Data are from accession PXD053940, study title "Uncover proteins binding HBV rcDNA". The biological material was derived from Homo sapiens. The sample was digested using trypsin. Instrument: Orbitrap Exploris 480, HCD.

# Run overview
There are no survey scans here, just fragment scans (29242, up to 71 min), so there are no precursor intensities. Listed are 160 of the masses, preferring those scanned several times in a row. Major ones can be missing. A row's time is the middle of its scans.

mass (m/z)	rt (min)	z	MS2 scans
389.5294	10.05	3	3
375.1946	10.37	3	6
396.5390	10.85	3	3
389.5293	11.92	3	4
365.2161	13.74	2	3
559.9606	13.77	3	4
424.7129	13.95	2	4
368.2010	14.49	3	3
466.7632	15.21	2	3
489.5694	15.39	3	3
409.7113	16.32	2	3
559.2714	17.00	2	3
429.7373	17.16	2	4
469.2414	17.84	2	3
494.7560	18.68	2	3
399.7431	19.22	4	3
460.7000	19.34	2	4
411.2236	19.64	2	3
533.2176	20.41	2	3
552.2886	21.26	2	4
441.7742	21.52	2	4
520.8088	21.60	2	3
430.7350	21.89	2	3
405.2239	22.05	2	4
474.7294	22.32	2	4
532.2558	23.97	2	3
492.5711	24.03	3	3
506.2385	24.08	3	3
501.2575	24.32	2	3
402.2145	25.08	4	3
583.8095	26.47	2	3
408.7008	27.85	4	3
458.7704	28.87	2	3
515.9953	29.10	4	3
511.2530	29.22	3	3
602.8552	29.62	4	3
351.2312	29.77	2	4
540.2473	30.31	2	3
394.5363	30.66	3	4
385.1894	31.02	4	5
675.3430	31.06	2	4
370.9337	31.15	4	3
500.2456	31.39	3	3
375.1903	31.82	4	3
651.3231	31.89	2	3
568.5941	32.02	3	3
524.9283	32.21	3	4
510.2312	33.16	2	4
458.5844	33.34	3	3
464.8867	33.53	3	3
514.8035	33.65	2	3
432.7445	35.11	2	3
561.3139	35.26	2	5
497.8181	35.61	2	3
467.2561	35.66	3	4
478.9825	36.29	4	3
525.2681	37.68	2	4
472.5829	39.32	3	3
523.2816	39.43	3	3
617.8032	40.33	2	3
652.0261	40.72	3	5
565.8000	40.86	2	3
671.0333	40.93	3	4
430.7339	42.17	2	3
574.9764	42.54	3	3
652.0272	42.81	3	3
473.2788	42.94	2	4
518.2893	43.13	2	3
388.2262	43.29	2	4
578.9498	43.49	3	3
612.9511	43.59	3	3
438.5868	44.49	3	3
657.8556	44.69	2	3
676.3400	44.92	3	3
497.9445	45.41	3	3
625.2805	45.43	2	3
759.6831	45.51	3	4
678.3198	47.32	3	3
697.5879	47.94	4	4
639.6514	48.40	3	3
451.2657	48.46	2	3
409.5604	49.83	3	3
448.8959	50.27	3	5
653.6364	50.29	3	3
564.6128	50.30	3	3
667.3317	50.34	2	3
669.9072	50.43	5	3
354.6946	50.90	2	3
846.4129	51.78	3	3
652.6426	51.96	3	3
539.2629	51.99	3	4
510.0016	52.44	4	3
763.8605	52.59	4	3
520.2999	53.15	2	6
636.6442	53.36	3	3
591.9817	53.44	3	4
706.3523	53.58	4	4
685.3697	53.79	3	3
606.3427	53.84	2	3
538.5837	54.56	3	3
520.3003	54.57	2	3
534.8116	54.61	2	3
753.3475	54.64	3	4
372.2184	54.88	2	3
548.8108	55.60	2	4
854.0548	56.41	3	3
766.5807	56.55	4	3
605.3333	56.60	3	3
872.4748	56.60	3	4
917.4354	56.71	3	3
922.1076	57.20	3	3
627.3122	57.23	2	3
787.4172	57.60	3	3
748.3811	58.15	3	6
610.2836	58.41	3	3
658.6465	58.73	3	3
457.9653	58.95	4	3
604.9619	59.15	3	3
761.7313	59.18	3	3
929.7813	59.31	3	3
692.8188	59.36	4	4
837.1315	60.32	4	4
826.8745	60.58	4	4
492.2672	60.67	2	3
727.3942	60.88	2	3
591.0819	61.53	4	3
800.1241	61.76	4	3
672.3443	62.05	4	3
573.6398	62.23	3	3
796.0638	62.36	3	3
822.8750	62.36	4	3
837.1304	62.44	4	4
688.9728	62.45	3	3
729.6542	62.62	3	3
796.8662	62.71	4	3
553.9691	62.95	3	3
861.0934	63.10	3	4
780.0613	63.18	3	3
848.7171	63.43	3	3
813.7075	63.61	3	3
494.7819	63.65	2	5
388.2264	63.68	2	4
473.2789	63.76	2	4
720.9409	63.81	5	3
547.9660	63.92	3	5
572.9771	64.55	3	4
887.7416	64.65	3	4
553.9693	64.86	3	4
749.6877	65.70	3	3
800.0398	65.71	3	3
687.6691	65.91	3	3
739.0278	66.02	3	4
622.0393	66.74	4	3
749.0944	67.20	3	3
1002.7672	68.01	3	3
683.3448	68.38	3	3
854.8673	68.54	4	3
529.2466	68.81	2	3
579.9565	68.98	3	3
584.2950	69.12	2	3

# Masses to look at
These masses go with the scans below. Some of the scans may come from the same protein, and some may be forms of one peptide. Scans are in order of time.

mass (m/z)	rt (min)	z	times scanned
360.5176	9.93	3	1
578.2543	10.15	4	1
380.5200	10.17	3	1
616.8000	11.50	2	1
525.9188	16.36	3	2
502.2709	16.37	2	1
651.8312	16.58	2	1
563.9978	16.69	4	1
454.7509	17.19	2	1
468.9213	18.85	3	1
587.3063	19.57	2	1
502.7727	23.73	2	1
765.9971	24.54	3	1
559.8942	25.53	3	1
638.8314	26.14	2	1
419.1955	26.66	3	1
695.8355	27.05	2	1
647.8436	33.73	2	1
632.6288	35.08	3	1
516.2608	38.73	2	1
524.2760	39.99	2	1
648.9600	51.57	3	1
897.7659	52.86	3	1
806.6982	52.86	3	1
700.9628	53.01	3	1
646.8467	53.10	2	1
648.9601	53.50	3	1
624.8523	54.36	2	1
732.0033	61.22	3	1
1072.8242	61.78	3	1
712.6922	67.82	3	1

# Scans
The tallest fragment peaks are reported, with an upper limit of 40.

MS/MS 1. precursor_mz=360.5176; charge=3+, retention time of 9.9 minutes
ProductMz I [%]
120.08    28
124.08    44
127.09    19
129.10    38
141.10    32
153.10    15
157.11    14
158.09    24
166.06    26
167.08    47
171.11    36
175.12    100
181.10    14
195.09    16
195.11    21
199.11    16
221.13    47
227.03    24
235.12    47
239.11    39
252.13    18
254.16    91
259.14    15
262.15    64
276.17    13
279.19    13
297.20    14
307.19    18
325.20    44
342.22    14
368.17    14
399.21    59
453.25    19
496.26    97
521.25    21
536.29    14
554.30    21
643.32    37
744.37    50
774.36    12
Shortlist:
- TPHTFPHSR | 99%
Source protein: Pericentriolar material 1 protein (PCM1, Q15154)
Peak identities: 120.08 is immonium F; 157.11 is y1-H2O; 158.09 is y1-NH3; 171.11 is a2; 175.12 is y1; 181.10 is b2-H2O; 199.11 is b2; 235.12 is internal PH; 239.11 is internal HT; 262.15 is y2; 399.21 is y3; 496.26 is y4; 643.32 is y5; 744.37 is y6

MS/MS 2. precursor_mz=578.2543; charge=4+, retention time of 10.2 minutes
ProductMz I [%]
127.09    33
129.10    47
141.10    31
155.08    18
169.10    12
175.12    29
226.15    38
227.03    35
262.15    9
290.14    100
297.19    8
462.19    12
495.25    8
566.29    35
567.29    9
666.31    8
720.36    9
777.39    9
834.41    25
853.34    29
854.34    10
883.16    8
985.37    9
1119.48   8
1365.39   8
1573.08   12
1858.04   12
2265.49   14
Shortlist:
- APKPDGPGGGPGGSH[+57.0215]MGGNYGDDR | 35%
Source protein: RNA-binding protein FUS (FUS, P35637), if the peptide is right
Peak identities: 127.09 is internal GP-CO; 141.10 is a2; 155.08 is internal GP; 169.10 is b2; 175.12 is y1; 226.15 is internal PK; 290.14 is y2; 297.19 is b3; 462.19 is y4; 566.29 is b6; 720.36 is b8; 777.39 is b9; 834.41 is b10; 853.34 is y8

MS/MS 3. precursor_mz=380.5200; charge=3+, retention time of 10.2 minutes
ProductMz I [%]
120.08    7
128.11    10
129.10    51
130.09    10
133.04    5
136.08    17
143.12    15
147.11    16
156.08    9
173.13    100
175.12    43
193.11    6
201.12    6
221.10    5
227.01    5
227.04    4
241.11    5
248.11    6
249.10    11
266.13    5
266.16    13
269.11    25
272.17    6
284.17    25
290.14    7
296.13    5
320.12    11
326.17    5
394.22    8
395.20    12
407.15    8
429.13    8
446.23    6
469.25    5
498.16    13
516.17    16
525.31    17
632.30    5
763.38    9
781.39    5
Shortlist:
- HMC[+57.0215]SVLQHK | 99%
Source protein: Leucine-rich repeat flightless-interacting protein 2 (LRRFIP2, Q9Y608)
Peak identities: 129.10 is y1-H2O; 130.09 is y1-NH3; 133.04 is immonium C(cam); 147.11 is y1; 241.11 is a2; 266.16 is y2-H2O; 269.11 is b2; 284.17 is y2; 394.22 is y3-H2O; 395.20 is y3-NH3; 429.13 is b3; 498.16 is b4-H2O; 516.17 is b4; 525.31 is y4

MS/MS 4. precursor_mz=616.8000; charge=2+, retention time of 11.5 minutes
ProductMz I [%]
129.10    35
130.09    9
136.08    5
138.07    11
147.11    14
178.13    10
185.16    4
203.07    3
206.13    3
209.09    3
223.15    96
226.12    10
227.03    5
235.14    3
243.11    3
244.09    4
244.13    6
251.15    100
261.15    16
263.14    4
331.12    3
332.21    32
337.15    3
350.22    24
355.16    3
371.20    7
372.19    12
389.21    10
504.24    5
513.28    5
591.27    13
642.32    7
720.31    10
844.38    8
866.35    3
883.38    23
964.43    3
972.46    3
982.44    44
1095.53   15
Shortlist:
- HLVYESDQNK | 99%
Source protein: Calumenin (CALU, O43852)
Peak identities: 129.10 is y1-H2O; 130.09 is y1-NH3; 136.08 is immonium Y; 147.11 is y1; 203.07 is internal SD; 223.15 is a2; 235.14 is internal VY-CO; 243.11 is internal QN; 244.09 is internal DQ; 244.13 is y2-NH3; 251.15 is b2; 261.15 is y2; 263.14 is internal VY; 331.12 is internal SDQ; 332.21 is b3-H2O; 350.22 is b3; 371.20 is y3-H2O; 372.19 is y3-NH3; 389.21 is y3; 504.24 is y4; 513.28 is b4; 591.27 is y5; 642.32 is b5; 720.31 is y6; 844.38 is b7; 866.35 is y7-NH3; 883.38 is y7; 964.43 is y8-H2O; 982.44 is y8; 1095.53 is y9

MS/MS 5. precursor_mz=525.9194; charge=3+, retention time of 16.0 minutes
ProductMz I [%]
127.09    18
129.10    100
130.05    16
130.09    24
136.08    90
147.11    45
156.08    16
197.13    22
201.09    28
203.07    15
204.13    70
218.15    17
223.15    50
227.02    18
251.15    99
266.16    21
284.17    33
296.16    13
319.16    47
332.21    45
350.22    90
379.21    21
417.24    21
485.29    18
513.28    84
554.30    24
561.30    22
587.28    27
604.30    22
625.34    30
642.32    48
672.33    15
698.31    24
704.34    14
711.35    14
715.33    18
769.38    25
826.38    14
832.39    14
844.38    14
Compared with scan 4, the neutral mass is about 343.15 Da heavier. The peaks in common include scan 4's b2, b3, b4, b5, b7 and y1. Moved by the same mass: that scan's y2 to 604.30 (y5 here).
Shortlist:
- HLVYESDQNK[+43.0058]DGK | 90%
Source protein: Calumenin (CALU, O43852)
Peak identities: 129.10 is y1-H2O; 130.09 is y1-NH3; 136.08 is immonium Y; 147.11 is y1; 203.07 is internal SD; 204.13 is y2; 223.15 is a2; 251.15 is b2; 319.16 is y3; 332.21 is b3-H2O; 350.22 is b3; 485.29 is a4; 513.28 is b4; 587.28 is y5-NH3; 604.30 is y5; 642.32 is b5; 711.35 is b6-H2O; 844.38 is b7

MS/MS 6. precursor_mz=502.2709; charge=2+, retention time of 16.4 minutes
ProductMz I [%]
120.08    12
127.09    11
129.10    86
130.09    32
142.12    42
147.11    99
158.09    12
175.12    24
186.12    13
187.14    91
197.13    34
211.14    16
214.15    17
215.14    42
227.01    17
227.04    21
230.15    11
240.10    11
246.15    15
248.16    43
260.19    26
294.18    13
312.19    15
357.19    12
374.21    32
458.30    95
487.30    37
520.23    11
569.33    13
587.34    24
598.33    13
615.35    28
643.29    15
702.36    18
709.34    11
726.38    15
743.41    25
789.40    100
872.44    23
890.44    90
Shortlist:
- ITSDEPLTK | 99%
Source protein: Ataxin-10 (ATXN10, Q9UBB4)
Peak identities: 129.10 is y1-H2O; 130.09 is y1-NH3; 147.11 is y1; 187.14 is a2; 197.13 is b2-H2O; 211.14 is internal PL; 215.14 is b2; 230.15 is y2-H2O; 248.16 is y2; 294.18 is internal PLT-H2O; 312.19 is internal PLT; 458.30 is y4; 569.33 is y5-H2O; 587.34 is y5; 643.29 is b6; 702.36 is y6; 789.40 is y7; 872.44 is y8-H2O; 890.44 is y8

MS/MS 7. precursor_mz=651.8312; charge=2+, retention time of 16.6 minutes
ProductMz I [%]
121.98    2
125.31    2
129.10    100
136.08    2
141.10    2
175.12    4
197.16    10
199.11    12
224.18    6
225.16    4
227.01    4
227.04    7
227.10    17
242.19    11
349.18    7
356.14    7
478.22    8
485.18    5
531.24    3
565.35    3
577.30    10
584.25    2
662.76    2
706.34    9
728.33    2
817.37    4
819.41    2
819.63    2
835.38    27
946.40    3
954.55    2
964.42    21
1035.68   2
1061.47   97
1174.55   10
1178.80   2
Shortlist:
- KLPEEEVESSR | 99%
Source protein: Pericentriolar material 1 protein (PCM1, Q15154)
Peak identities: 175.12 is y1; 199.11 is internal PE-CO; 224.18 is b2-H2O; 225.16 is b2-NH3; 227.10 is internal PE; 242.19 is b2; 349.18 is y3; 356.14 is internal PEE; 478.22 is y4; 485.18 is internal PEEE; 531.24 is y9 2+; 577.30 is y5; 706.34 is y6; 817.37 is y7-H2O; 835.38 is y7; 946.40 is y8-H2O; 964.42 is y8; 1061.47 is y9; 1174.55 is y10

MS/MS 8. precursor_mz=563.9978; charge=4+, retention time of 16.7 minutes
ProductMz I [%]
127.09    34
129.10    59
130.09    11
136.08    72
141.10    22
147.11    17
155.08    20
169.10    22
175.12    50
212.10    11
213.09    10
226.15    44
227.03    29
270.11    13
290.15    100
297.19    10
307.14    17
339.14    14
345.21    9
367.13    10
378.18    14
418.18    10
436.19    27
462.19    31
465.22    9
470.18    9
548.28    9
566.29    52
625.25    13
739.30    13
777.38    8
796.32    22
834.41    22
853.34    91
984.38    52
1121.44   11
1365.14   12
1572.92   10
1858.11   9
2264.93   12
Shortlist:
- APKPDGPGGGPGGSHMGGNYGDDR | 99%
Source protein: RNA-binding protein FUS (FUS, P35637)
Peak identities: 127.09 is internal GP-CO; 136.08 is immonium Y; 141.10 is a2; 155.08 is internal GP; 169.10 is b2; 175.12 is y1; 212.10 is internal GPG; 213.09 is internal PD; 226.15 is internal PK; 270.11 is internal PDG; 290.15 is y2; 297.19 is b3; 339.14 is internal GGSH; 436.19 is internal PGGSH; 462.19 is y4; 548.28 is b6-H2O; 566.29 is b6; 625.25 is y5; 739.30 is y6; 777.38 is b9; 796.32 is y7; 834.41 is b10; 853.34 is y8; 984.38 is y9; 1121.44 is y10

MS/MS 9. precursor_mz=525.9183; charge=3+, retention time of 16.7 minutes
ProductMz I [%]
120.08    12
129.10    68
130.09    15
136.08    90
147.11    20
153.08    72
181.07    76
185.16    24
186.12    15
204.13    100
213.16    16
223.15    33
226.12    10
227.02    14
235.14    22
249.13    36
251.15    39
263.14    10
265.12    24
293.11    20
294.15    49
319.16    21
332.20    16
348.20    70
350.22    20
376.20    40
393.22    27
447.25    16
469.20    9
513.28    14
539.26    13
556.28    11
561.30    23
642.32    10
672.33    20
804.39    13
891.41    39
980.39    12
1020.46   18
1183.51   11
The same precursor as scan 5. A modification may sit on another residue here, which would move the fragments between the two sites. Shared peaks include that scan's y1, y2 and y3.
Shortlist:
- [+43.0058]-HLVYESDQNKDGK | 90%
Source protein: Calumenin (CALU, O43852)
Peak identities: 129.10 is y1-H2O; 130.09 is y1-NH3; 136.08 is immonium Y; 147.11 is y1; 153.08 is a1; 181.07 is b1; 185.16 is internal LV-CO; 186.12 is y2-H2O; 204.13 is y2; 213.16 is internal LV; 235.14 is internal VY-CO; 263.14 is internal VY; 265.12 is internal YE-CO; 293.11 is internal YE; 294.15 is b2; 319.16 is y3; 393.22 is b3; 447.25 is y4; 556.28 is b4; 561.30 is y5; 672.33 is y6-NH3; 804.39 is y7; 891.41 is y8; 1020.46 is y9; 1183.51 is y10

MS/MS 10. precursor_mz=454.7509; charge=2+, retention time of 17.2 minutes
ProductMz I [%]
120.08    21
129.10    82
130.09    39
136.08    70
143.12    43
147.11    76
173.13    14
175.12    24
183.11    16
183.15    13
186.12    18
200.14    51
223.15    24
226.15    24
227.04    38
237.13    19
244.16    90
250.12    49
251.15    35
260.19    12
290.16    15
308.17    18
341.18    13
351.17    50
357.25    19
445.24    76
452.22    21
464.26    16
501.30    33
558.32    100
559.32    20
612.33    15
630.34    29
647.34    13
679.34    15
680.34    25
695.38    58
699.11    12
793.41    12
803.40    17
Shortlist:
- [+43.0058]-AVHISNPK | 90%
Source protein: Phenylalanine--tRNA ligase beta subunit (FARSB, Q9NSD9)
Peak identities: 129.10 is y1-H2O; 130.09 is y1-NH3; 147.11 is y1; 186.12 is a2; 223.15 is internal HI-CO; 226.15 is y2-H2O; 237.13 is internal VH; 244.16 is y2; 251.15 is internal HI; 341.18 is y3-NH3; 351.17 is b3; 445.24 is y4; 452.22 is internal HISN; 464.26 is b4; 558.32 is y5; 695.38 is y6

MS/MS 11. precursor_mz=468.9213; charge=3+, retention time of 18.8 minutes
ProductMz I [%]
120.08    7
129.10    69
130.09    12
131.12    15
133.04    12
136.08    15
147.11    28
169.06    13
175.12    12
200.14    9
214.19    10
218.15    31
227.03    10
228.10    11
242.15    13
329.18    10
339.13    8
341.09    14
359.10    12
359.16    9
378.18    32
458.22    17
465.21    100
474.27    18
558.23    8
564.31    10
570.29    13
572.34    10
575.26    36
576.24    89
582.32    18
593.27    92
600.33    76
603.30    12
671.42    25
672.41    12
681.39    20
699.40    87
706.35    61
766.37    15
Shortlist:
- KIEATGVIQSC[+57.0215]AK | 99%
Source protein: Pericentriolar material 1 protein (PCM1, Q15154)
Peak identities: 129.10 is y1-H2O; 130.09 is y1-NH3; 133.04 is immonium C(cam); 147.11 is y1; 200.14 is y2-H2O; 214.19 is a2; 218.15 is y2; 242.15 is internal IQ; 329.18 is internal IQS; 359.16 is internal EATG; 378.18 is y3; 465.21 is y4; 572.34 is a6; 575.26 is y5-H2O; 576.24 is y5-NH3; 582.32 is b6-H2O; 593.27 is y5; 600.33 is b6; 681.39 is b7-H2O; 699.40 is b7; 706.35 is y6

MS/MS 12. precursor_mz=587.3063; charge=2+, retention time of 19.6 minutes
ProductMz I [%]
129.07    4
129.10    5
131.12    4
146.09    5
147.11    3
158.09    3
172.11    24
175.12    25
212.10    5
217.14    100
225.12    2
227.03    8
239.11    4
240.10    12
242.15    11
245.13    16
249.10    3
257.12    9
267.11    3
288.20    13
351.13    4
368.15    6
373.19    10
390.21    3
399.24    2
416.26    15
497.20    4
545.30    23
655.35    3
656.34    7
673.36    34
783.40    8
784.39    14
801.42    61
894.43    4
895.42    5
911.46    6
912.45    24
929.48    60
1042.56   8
Shortlist:
- MLQQQEQLR | 99%
Source protein: Pericentriolar material 1 protein (PCM1, Q15154)
Peak identities: 158.09 is y1-NH3; 175.12 is y1; 217.14 is a2; 242.15 is internal LQ; 245.13 is b2; 257.12 is internal QQ; 288.20 is y2; 373.19 is b3; 416.26 is y3; 545.30 is y4; 655.35 is y5-H2O; 656.34 is y5-NH3; 673.36 is y5; 783.40 is y6-H2O; 784.39 is y6-NH3; 801.42 is y6; 911.46 is y7-H2O; 912.45 is y7-NH3; 929.48 is y7; 1042.56 is y8

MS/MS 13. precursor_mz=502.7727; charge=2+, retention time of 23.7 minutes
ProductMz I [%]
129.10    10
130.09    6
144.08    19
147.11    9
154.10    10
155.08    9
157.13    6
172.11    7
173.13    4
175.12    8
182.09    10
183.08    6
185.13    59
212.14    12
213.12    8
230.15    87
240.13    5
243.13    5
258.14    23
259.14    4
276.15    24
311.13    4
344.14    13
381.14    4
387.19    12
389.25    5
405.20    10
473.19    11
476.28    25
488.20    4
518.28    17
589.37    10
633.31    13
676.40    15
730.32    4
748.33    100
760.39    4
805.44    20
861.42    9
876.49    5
Shortlist:
- QAESLSLTR | 99%
Source protein: Pericentriolar material 1 protein (PCM1, Q15154)
Peak identities: 172.11 is a2; 175.12 is y1; 182.09 is b2-H2O; 183.08 is b2-NH3; 259.14 is y2-NH3; 311.13 is b3-H2O; 389.25 is y3; 476.28 is y4; 589.37 is y5; 676.40 is y6; 805.44 is y7

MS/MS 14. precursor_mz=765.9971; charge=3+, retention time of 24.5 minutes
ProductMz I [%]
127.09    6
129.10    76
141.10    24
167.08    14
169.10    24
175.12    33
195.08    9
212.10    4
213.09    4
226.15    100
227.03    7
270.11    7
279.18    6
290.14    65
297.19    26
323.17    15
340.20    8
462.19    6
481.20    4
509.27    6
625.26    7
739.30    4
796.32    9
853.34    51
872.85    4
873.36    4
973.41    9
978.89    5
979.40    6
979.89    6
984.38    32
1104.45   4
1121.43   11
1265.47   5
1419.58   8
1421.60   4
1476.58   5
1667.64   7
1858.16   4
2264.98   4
Relative to scan 8, the neutral mass is about 43.01 Da heavier. Recurring here: scan 8's y2, y4, y5, y6, y7, y8, y9 and y10. Shifted by that mass: scan 8's b3 to 340.20.
Shortlist:
- APK[+43.0058]PDGPGGGPGGSHMGGNYGDDR | 55%
- [+43.0058]-APKPDGPGGGPGGSHMGGNYGDDR | 35%
The fragments leave the site open.
Source protein: RNA-binding protein FUS (FUS, P35637)
Peak identities, taking the likeliest candidate: 141.10 is a2; 169.10 is b2; 175.12 is y1; 212.10 is internal GPG; 213.09 is internal PD; 270.11 is internal PDG; 290.14 is y2; 323.17 is b3-NH3; 340.20 is b3; 462.19 is y4; 481.20 is internal PDGPGG; 625.26 is y5; 739.30 is y6; 796.32 is y7; 853.34 is y8; 872.85 is y19 2+; 978.89 is y21 2+; 984.38 is y9; 1104.45 is y23-NH3 2+; 1121.43 is y10; 1419.58 is y14; 1476.58 is y15

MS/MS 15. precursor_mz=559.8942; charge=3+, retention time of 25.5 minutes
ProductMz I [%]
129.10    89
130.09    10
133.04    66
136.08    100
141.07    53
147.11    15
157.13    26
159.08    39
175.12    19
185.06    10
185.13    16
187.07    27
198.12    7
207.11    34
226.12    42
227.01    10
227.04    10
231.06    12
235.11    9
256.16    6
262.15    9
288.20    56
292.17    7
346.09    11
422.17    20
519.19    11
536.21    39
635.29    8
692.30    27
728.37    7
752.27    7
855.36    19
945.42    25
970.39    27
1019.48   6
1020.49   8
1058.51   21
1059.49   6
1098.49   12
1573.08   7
Shortlist:
- ADDDYKDYGVNC[+57.0215]DK | 99%
Source protein: Transcription elongation factor A protein 3 (TCEA3, O75764)
Peak identities: 129.10 is y1-H2O; 130.09 is y1-NH3; 133.04 is immonium C(cam); 136.08 is immonium Y; 147.11 is y1; 159.08 is a2; 187.07 is b2; 346.09 is internal DDD; 422.17 is y3; 519.19 is y4-NH3; 536.21 is y4; 635.29 is y5; 692.30 is y6; 855.36 is y7; 970.39 is y8; 1098.49 is y9

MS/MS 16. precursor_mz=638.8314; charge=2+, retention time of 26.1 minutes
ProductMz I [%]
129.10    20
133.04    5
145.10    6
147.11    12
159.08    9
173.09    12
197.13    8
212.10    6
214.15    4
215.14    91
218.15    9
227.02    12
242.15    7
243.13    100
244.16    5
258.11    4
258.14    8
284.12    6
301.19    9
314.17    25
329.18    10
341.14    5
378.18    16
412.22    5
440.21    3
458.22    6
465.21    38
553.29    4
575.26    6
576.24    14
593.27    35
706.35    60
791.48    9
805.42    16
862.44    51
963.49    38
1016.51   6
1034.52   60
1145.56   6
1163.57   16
Against scan 11, the neutral mass is about 128.09 Da lighter. The peaks in common include that scan's y1, y2, y3, y4, y5 and y6.
Shortlist:
- IEATGVIQSC[+57.0215]AK | 99%
Source protein: Pericentriolar material 1 protein (PCM1, Q15154)
Peak identities: 129.10 is y1-H2O; 133.04 is immonium C(cam); 145.10 is internal AT-CO; 147.11 is y1; 159.08 is internal TG; 173.09 is internal AT; 214.15 is internal IQ-CO; 215.14 is a2; 218.15 is y2; 242.15 is internal IQ; 243.13 is b2; 258.14 is internal TGV; 314.17 is b3; 329.18 is internal IQS; 378.18 is y3; 465.21 is y4; 553.29 is b6-H2O; 575.26 is y5-H2O; 576.24 is y5-NH3; 593.27 is y5; 706.35 is y6; 805.42 is y7; 862.44 is y8; 963.49 is y9; 1016.51 is y10-H2O; 1034.52 is y10; 1145.56 is y11-H2O; 1163.57 is y11

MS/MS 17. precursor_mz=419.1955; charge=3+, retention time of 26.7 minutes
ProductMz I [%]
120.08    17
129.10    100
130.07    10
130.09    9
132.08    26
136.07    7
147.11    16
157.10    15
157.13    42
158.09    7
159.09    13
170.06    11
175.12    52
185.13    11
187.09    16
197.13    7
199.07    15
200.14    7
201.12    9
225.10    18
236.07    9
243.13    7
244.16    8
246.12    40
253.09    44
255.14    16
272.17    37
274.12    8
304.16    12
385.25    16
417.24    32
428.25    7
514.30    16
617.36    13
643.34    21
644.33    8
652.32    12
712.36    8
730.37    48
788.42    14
Shortlist:
- SWDHSEELPR | 99%
Source protein: Vinexin (SORBS3, O60504)
Peak identities: 158.09 is y1-NH3; 159.09 is immonium W; 175.12 is y1; 246.12 is a2; 255.14 is y2-NH3; 272.17 is y2; 274.12 is b2; 385.25 is y3; 514.30 is y4; 643.34 is y5; 712.36 is y6-H2O; 730.37 is y6

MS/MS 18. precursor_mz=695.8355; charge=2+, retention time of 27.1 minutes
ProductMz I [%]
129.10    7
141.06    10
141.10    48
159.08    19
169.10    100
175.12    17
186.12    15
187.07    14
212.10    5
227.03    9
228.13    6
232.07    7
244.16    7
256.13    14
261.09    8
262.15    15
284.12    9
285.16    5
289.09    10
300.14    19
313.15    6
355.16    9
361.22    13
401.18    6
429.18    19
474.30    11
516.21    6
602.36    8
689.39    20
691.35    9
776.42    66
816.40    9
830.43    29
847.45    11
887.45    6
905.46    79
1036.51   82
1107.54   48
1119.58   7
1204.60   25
Shortlist:
- GEPAMESSQIVSR | 99%
Source protein: Pericentriolar material 1 protein (PCM1, Q15154)
Peak identities: 141.10 is internal PA-CO; 159.08 is a2; 169.10 is internal PA; 175.12 is y1; 187.07 is b2; 256.13 is a3; 261.09 is internal ME; 262.15 is y2; 284.12 is b3; 300.14 is internal PAM; 355.16 is b4; 361.22 is y3; 429.18 is internal EPAM; 474.30 is y4; 516.21 is internal PAMES; 602.36 is y5; 689.39 is y6; 776.42 is y7; 887.45 is y8-H2O; 905.46 is y8; 1036.51 is y9; 1107.54 is y10; 1204.60 is y11

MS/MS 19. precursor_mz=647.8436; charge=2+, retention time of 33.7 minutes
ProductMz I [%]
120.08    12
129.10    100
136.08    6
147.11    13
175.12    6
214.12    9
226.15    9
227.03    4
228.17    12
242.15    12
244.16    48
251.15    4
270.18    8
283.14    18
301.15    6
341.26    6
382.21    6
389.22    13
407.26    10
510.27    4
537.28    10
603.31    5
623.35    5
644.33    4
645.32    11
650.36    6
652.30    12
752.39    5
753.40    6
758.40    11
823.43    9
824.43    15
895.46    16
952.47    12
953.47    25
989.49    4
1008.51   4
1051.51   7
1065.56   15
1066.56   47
Shortlist:
- [+43.0058]-GISVHISNAEPK | 85%
Source protein: TAR DNA-binding protein 43 (TARDBP, Q13148)
Peak identities: 129.10 is y1-H2O; 147.11 is y1; 214.12 is b2; 226.15 is y2-H2O; 244.16 is y2; 283.14 is b3-H2O; 301.15 is b3; 382.21 is b4-H2O; 537.28 is b5; 645.32 is y6; 650.36 is b6; 758.40 is y7; 895.46 is y8; 1051.51 is b10

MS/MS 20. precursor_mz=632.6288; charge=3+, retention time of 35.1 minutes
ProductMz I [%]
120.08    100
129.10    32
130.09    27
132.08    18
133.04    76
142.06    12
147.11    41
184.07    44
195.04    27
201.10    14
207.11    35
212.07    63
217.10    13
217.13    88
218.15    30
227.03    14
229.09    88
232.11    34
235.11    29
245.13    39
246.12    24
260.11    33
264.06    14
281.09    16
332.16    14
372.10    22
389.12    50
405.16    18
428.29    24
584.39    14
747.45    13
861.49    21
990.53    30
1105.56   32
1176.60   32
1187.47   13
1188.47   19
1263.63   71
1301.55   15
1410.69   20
Shortlist:
- NNC[+57.0215]PFSADENYRPLAK | 99%
Source protein: Pericentriolar material 1 protein (PCM1, Q15154)
Peak identities: 120.08 is immonium F; 129.10 is y1-H2O; 130.09 is y1-NH3; 133.04 is immonium C(cam); 147.11 is y1; 201.10 is a2; 207.11 is internal FS-CO; 212.07 is b2-NH3; 217.10 is internal FS-H2O; 217.13 is internal PF-CO; 218.15 is y2; 229.09 is b2; 235.11 is internal FS; 245.13 is internal PF; 332.16 is internal PFS; 372.10 is b3-NH3; 389.12 is b3; 405.16 is internal C[+57.0215]PF; 428.29 is y4; 584.39 is y5; 747.45 is y6; 861.49 is y7; 990.53 is y8; 1105.56 is y9; 1176.60 is y10; 1263.63 is y11; 1410.69 is y12

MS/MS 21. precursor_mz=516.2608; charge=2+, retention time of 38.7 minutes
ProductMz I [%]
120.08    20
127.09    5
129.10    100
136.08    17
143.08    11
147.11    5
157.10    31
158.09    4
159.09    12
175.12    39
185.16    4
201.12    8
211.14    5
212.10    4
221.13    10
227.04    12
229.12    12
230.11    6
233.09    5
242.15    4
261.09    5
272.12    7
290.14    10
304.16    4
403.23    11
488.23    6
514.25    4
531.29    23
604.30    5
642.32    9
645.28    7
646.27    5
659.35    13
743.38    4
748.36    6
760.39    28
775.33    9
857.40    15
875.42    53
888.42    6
Shortlist:
- [+43.0058]-IDTQQLDR | 90%
Source protein: Pericentriolar material 1 protein (PCM1, Q15154)
Peak identities: 129.10 is a1; 157.10 is b1; 158.09 is y1-NH3; 175.12 is y1; 201.12 is internal LD-CO; 212.10 is internal TQ-H2O; 229.12 is internal LD; 230.11 is internal TQ; 242.15 is internal QL; 272.12 is b2; 290.14 is y2; 403.23 is y3; 514.25 is y4-NH3; 531.29 is y4; 642.32 is y5-NH3; 659.35 is y5; 743.38 is y6-NH3; 760.39 is y6; 857.40 is b7; 875.42 is y7

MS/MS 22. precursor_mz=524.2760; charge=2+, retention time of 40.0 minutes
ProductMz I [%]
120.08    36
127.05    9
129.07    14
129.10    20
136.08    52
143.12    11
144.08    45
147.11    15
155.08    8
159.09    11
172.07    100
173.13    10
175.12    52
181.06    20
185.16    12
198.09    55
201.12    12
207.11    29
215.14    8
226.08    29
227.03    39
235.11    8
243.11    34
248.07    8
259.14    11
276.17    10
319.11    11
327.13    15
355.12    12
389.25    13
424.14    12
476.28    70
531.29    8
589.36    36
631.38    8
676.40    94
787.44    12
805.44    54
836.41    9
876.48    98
Against scan 13, the neutral mass is about 43.01 Da heavier. Recurring here: scan 13's y1, y3, y4, y5, y6 and y7.
Shortlist:
- [+43.0058]-QAESLSLTR | 85%
Source protein: Pericentriolar material 1 protein (PCM1, Q15154)
Peak identities: 144.08 is a1; 172.07 is b1; 173.13 is internal SL-CO; 175.12 is y1; 201.12 is internal SL; 215.14 is internal LT; 226.08 is b2-NH3; 243.11 is b2; 259.14 is y2-NH3; 276.17 is y2; 355.12 is b3-NH3; 389.25 is y3; 476.28 is y4; 589.36 is y5; 676.40 is y6; 805.44 is y7; 876.48 is y8

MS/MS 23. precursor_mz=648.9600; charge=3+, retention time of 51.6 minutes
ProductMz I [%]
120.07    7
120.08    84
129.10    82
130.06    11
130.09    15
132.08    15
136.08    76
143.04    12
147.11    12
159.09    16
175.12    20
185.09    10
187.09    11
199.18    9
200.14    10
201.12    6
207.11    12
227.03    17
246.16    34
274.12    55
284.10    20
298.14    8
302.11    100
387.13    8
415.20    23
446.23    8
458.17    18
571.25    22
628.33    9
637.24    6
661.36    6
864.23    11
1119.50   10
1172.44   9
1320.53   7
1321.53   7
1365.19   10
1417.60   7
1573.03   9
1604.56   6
Shortlist:
- DWILPSDYDH[+57.0215]AEAEAR | 30%
Source protein: Calumenin (CALU, O43852), if the peptide is right
Peak identities: 136.08 is immonium Y; 159.09 is immonium W; 175.12 is y1; 185.09 is internal PS; 246.16 is y2; 274.12 is a2; 284.10 is b2-H2O; 302.11 is b2; 415.20 is b3; 446.23 is y4; 1320.53 is y11; 1321.53 is y11 M+1; 1417.60 is y12

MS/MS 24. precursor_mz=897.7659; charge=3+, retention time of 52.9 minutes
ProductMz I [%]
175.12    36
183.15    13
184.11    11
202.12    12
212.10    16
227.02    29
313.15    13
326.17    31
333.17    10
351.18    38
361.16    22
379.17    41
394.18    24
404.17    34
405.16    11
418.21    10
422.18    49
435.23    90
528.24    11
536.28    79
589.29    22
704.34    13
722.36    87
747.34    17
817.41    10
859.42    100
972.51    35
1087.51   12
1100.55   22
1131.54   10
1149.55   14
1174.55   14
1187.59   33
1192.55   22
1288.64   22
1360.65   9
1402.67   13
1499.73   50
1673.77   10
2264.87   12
Shortlist:
- [+43.0058]-GPSHPLDLGTSSPNTSQIHWTPYR | 80%
Source protein: Vinexin (SORBS3, O60504), if the peptide is right
Peak identities: 175.12 is y1; 184.11 is internal PN-CO; 212.10 is internal PN; 313.15 is internal PNT; 326.17 is internal PLD; 394.18 is a4; 404.17 is b4-H2O; 418.21 is y3-NH3; 422.18 is b4; 435.23 is y3; 528.24 is internal PNTSQ; 536.28 is y4; 722.36 is y5; 747.34 is b7; 859.42 is y6; 972.51 is y7; 1087.51 is b11-H2O; 1100.55 is y8; 1174.55 is b12-H2O; 1187.59 is y9; 1192.55 is b12; 1288.64 is y10; 1499.73 is y12

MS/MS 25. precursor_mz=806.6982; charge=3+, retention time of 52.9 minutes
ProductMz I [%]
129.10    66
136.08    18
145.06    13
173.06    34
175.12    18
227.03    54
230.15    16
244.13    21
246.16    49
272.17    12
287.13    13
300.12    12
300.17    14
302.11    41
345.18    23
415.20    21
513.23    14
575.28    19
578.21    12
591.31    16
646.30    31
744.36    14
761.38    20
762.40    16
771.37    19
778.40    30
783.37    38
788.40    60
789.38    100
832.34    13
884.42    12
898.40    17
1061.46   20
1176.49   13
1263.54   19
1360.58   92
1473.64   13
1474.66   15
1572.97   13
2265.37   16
Shortlist:
- [+43.0058]-EETKDWILPSDYDHAEAEAR | 75%
- EETK[+43.0058]DWILPSDYDHAEAEAR | 15%
The fragments leave the site open.
Source protein: Calumenin (CALU, O43852)
Peak identities, taking the likeliest candidate: 136.08 is immonium Y; 145.06 is a1; 173.06 is b1; 175.12 is y1; 246.16 is y2; 345.18 is internal TKD; 415.20 is internal DWI; 513.23 is b4-H2O; 575.28 is y5; 578.21 is internal PSDYD; 646.30 is y6; 783.37 is y7; 832.34 is b6; 898.40 is y8; 1061.46 is y9; 1176.49 is y10; 1263.54 is y11; 1360.58 is y12; 1473.64 is y13; 1474.66 is y13 M+1

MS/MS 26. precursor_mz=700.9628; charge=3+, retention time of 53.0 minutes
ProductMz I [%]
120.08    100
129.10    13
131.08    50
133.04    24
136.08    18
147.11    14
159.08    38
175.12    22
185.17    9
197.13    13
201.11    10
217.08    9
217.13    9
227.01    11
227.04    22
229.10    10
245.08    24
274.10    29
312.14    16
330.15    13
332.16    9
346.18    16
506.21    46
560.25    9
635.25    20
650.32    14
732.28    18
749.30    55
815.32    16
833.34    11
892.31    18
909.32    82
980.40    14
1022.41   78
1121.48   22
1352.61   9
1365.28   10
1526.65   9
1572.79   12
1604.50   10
Shortlist:
- SADEPMTTFVLC[+57.0215]NEC[+57.0215]GNR | 99%
Source protein: Transcription elongation factor A protein 3 (TCEA3, O75764)
Peak identities: 120.08 is immonium F; 131.08 is a2; 133.04 is immonium C(cam); 159.08 is b2; 175.12 is y1; 201.11 is internal PM-CO; 217.08 is internal DE-CO; 229.10 is internal PM; 245.08 is internal DE; 274.10 is b3; 312.14 is internal PMT-H2O; 330.15 is internal PMT; 346.18 is y3; 506.21 is y4; 635.25 is y5; 732.28 is b7; 749.30 is y6; 815.32 is b8-H2O; 833.34 is b8; 892.31 is y7-NH3; 909.32 is y7; 980.40 is b9; 1022.41 is y8; 1121.48 is y9

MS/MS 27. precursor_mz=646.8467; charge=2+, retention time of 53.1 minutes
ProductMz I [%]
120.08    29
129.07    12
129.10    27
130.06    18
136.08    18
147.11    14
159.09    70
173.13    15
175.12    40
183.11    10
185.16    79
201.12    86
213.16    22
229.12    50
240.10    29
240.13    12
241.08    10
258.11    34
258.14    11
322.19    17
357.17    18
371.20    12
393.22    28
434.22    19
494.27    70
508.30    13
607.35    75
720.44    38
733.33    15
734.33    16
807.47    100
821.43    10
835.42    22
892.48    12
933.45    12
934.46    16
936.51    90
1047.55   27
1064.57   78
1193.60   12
Shortlist:
- VEQESLLTAFR | 99%
Source protein: Ataxin-10 (ATXN10, Q9UBB4)
Peak identities: 120.08 is immonium F; 175.12 is y1; 201.12 is a2; 229.12 is b2; 240.10 is internal EQ-H2O; 258.11 is internal EQ; 322.19 is y2; 357.17 is b3; 393.22 is y3; 494.27 is y4; 607.35 is y5; 720.44 is y6; 807.47 is y7; 936.51 is y8; 1047.55 is y9-NH3; 1064.57 is y9; 1193.60 is y10

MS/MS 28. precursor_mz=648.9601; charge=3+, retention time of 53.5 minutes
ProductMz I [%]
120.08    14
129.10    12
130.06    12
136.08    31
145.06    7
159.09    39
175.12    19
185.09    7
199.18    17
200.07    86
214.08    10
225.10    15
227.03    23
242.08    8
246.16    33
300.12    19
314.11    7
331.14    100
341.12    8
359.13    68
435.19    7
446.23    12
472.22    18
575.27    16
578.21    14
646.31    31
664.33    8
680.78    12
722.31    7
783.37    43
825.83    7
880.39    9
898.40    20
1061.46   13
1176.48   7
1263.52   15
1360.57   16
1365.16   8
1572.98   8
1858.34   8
Shortlist:
- [+57.0215]-DWILPSDYDHAEAEAR | 70%
Source protein: Calumenin (CALU, O43852), if the peptide is right
Peak identities: 136.08 is immonium Y; 145.06 is a1; 159.09 is immonium W; 175.12 is y1; 185.09 is internal PS; 246.16 is y2; 300.12 is internal PSD; 331.14 is a2; 341.12 is b2-H2O; 359.13 is b2; 446.23 is y4; 472.22 is b3; 575.27 is y5; 578.21 is internal PSDYD; 646.31 is y6; 680.78 is y12 2+; 783.37 is y7; 880.39 is y8-H2O; 898.40 is y8; 1061.46 is y9; 1176.48 is y10; 1263.52 is y11; 1360.57 is y12

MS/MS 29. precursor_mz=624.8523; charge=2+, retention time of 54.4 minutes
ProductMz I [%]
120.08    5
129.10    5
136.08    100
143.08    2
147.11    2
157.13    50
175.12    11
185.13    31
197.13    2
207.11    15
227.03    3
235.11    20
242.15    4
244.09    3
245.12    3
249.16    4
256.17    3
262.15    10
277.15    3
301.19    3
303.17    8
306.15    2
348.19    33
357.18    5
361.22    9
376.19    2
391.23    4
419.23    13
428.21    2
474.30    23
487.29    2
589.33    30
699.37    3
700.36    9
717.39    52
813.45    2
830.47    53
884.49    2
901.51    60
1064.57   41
Shortlist:
- ALYALQDIVSR | 99%
Source protein: Pericentriolar material 1 protein (PCM1, Q15154)
Peak identities: 136.08 is immonium Y; 157.13 is a2; 175.12 is y1; 185.13 is b2; 207.11 is internal YA-CO; 235.11 is internal YA; 242.15 is internal LQ; 244.09 is internal QD; 245.12 is y2-NH3; 249.16 is internal LY-CO; 262.15 is y2; 277.15 is internal LY; 348.19 is b3; 357.18 is internal LQD; 361.22 is y3; 391.23 is a4; 419.23 is b4; 428.21 is internal ALQD; 474.30 is y4; 589.33 is y5; 699.37 is y6-H2O; 700.36 is y6-NH3; 717.39 is y6; 813.45 is y7-NH3; 830.47 is y7; 884.49 is y8-NH3; 901.51 is y8; 1064.57 is y9

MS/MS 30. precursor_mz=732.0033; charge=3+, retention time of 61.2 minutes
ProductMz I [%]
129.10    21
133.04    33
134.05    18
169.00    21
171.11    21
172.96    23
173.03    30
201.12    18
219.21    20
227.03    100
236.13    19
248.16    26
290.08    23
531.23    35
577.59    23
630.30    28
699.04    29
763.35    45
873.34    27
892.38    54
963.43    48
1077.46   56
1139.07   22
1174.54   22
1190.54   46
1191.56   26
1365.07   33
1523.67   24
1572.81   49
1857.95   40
Shortlist:
- C[+57.0215]ELGAVC[+57.0215]TIINAEEEEQTK | 99%
Source protein: Transcription factor 20 (TCF20, Q9UGU0)
Peak identities: 129.10 is y1-H2O; 133.04 is a1; 171.11 is internal LG; 248.16 is y2; 290.08 is b2; 531.23 is b5; 630.30 is b6; 763.35 is y6; 873.34 is b8-H2O; 892.38 is y7; 963.43 is y8; 1077.46 is y9; 1190.54 is y10

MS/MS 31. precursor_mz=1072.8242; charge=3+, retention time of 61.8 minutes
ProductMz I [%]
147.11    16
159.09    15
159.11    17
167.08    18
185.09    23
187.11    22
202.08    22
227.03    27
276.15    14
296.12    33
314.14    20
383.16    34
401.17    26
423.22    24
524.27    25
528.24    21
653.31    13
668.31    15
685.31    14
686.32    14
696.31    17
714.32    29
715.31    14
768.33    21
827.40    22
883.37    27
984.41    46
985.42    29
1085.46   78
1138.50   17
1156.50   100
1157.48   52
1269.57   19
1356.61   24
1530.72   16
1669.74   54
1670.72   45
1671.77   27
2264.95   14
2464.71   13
Shortlist:
- SVNSGTWIASNSELTPSESLATTDDETFEK | 90%
Source protein: Pericentriolar material 1 protein (PCM1, Q15154)
Peak identities: 147.11 is y1; 159.09 is immonium W; 159.11 is a2; 167.08 is internal PS-H2O; 185.09 is internal PS; 187.11 is b2; 202.08 is internal NS; 276.15 is y2; 401.17 is internal PSES; 423.22 is y3; 524.27 is y4; 528.24 is b6-H2O; 653.31 is y5; 714.32 is b7-H2O; 715.31 is b7-NH3; 768.33 is y6; 827.40 is b8-H2O; 883.37 is y7; 984.41 is y8; 1085.46 is y9; 1138.50 is y10-H2O; 1156.50 is y10; 1269.57 is y11; 1356.61 is y12; 1669.74 is y15

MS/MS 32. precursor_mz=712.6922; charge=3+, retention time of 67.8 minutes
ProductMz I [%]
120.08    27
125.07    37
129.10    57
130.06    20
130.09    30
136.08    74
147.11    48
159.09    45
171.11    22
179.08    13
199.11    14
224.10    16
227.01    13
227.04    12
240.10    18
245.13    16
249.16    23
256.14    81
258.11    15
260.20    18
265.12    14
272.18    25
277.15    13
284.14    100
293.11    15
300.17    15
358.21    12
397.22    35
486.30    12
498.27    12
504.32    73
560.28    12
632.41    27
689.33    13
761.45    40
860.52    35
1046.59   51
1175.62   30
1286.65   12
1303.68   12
Shortlist: unidentified

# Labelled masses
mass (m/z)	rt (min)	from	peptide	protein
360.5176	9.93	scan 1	TPHTFPHSR	PCM1
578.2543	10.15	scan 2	APKPDGPGGGPGGSH[+57.0215]MGGNYGDDR (only a guess)	FUS, if the peptide is right
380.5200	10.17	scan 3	HMC[+57.0215]SVLQHK	LRRFIP2
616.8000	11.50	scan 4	HLVYESDQNK	CALU
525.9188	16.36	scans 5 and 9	HLVYESDQNK[+43.0058]DGK	CALU
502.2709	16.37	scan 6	ITSDEPLTK	ATXN10
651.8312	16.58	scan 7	KLPEEEVESSR	PCM1
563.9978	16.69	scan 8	APKPDGPGGGPGGSHMGGNYGDDR	FUS
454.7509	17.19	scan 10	[+43.0058]-AVHISNPK	FARSB
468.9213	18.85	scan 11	KIEATGVIQSC[+57.0215]AK	PCM1
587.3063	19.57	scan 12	MLQQQEQLR	PCM1
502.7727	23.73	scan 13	QAESLSLTR	PCM1
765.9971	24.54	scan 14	APK[+43.0058]PDGPGGGPGGSHMGGNYGDDR (site uncertain)	FUS
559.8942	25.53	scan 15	ADDDYKDYGVNC[+57.0215]DK	TCEA3
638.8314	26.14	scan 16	IEATGVIQSC[+57.0215]AK	PCM1
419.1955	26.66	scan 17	SWDHSEELPR	SORBS3
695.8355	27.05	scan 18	GEPAMESSQIVSR	PCM1
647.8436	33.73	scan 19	[+43.0058]-GISVHISNAEPK	TARDBP
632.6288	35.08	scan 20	NNC[+57.0215]PFSADENYRPLAK	PCM1
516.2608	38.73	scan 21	[+43.0058]-IDTQQLDR	PCM1
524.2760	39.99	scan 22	[+43.0058]-QAESLSLTR	PCM1
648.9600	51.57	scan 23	DWILPSDYDH[+57.0215]AEAEAR (only a guess)	CALU, if the peptide is right
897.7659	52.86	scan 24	[+43.0058]-GPSHPLDLGTSSPNTSQIHWTPYR (uncertain)	SORBS3, if the peptide is right
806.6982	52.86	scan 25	[+43.0058]-EETKDWILPSDYDHAEAEAR (site uncertain)	CALU
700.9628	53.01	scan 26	SADEPMTTFVLC[+57.0215]NEC[+57.0215]GNR	TCEA3
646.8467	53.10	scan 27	VEQESLLTAFR	ATXN10
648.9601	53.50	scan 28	[+57.0215]-DWILPSDYDHAEAEAR (uncertain)	CALU, if the peptide is right
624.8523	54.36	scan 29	ALYALQDIVSR	PCM1
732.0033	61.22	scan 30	C[+57.0215]ELGAVC[+57.0215]TIINAEEEEQTK	TCF20
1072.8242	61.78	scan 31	SVNSGTWIASNSELTPSESLATTDDETFEK	PCM1
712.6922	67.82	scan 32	unknown	-

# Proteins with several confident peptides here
- Scans 1, 7, 11, 12, 13, 16, 18, 20, 21, 22, 29 and 31: 11 peptides of Pericentriolar material 1 protein (PCM1, Q15154). These scans cover residues 79-87, 196-208, 286-294, 367-375, 955-970, 1198-1208, 1422-1432, 1446-1475, 1588-1595 and 1707-1719 of its 2024 residues.
- Scans 4, 5, 9 and 25: 3 peptides of Calumenin (CALU, O43852). These scans cover residues 252-284 of its 315 residues. Scans 23 and 28 may belong here too.
- Scans 6 and 27: 2 peptides of Ataxin-10 (ATXN10, Q9UBB4). These scans cover residues 123-133 and 254-262 of its 475 residues.
- Scans 15 and 26: 2 peptides of Transcription elongation factor A protein 3 (TCEA3, O75764). These scans cover residues 201-214 and 327-344 of its 348 residues.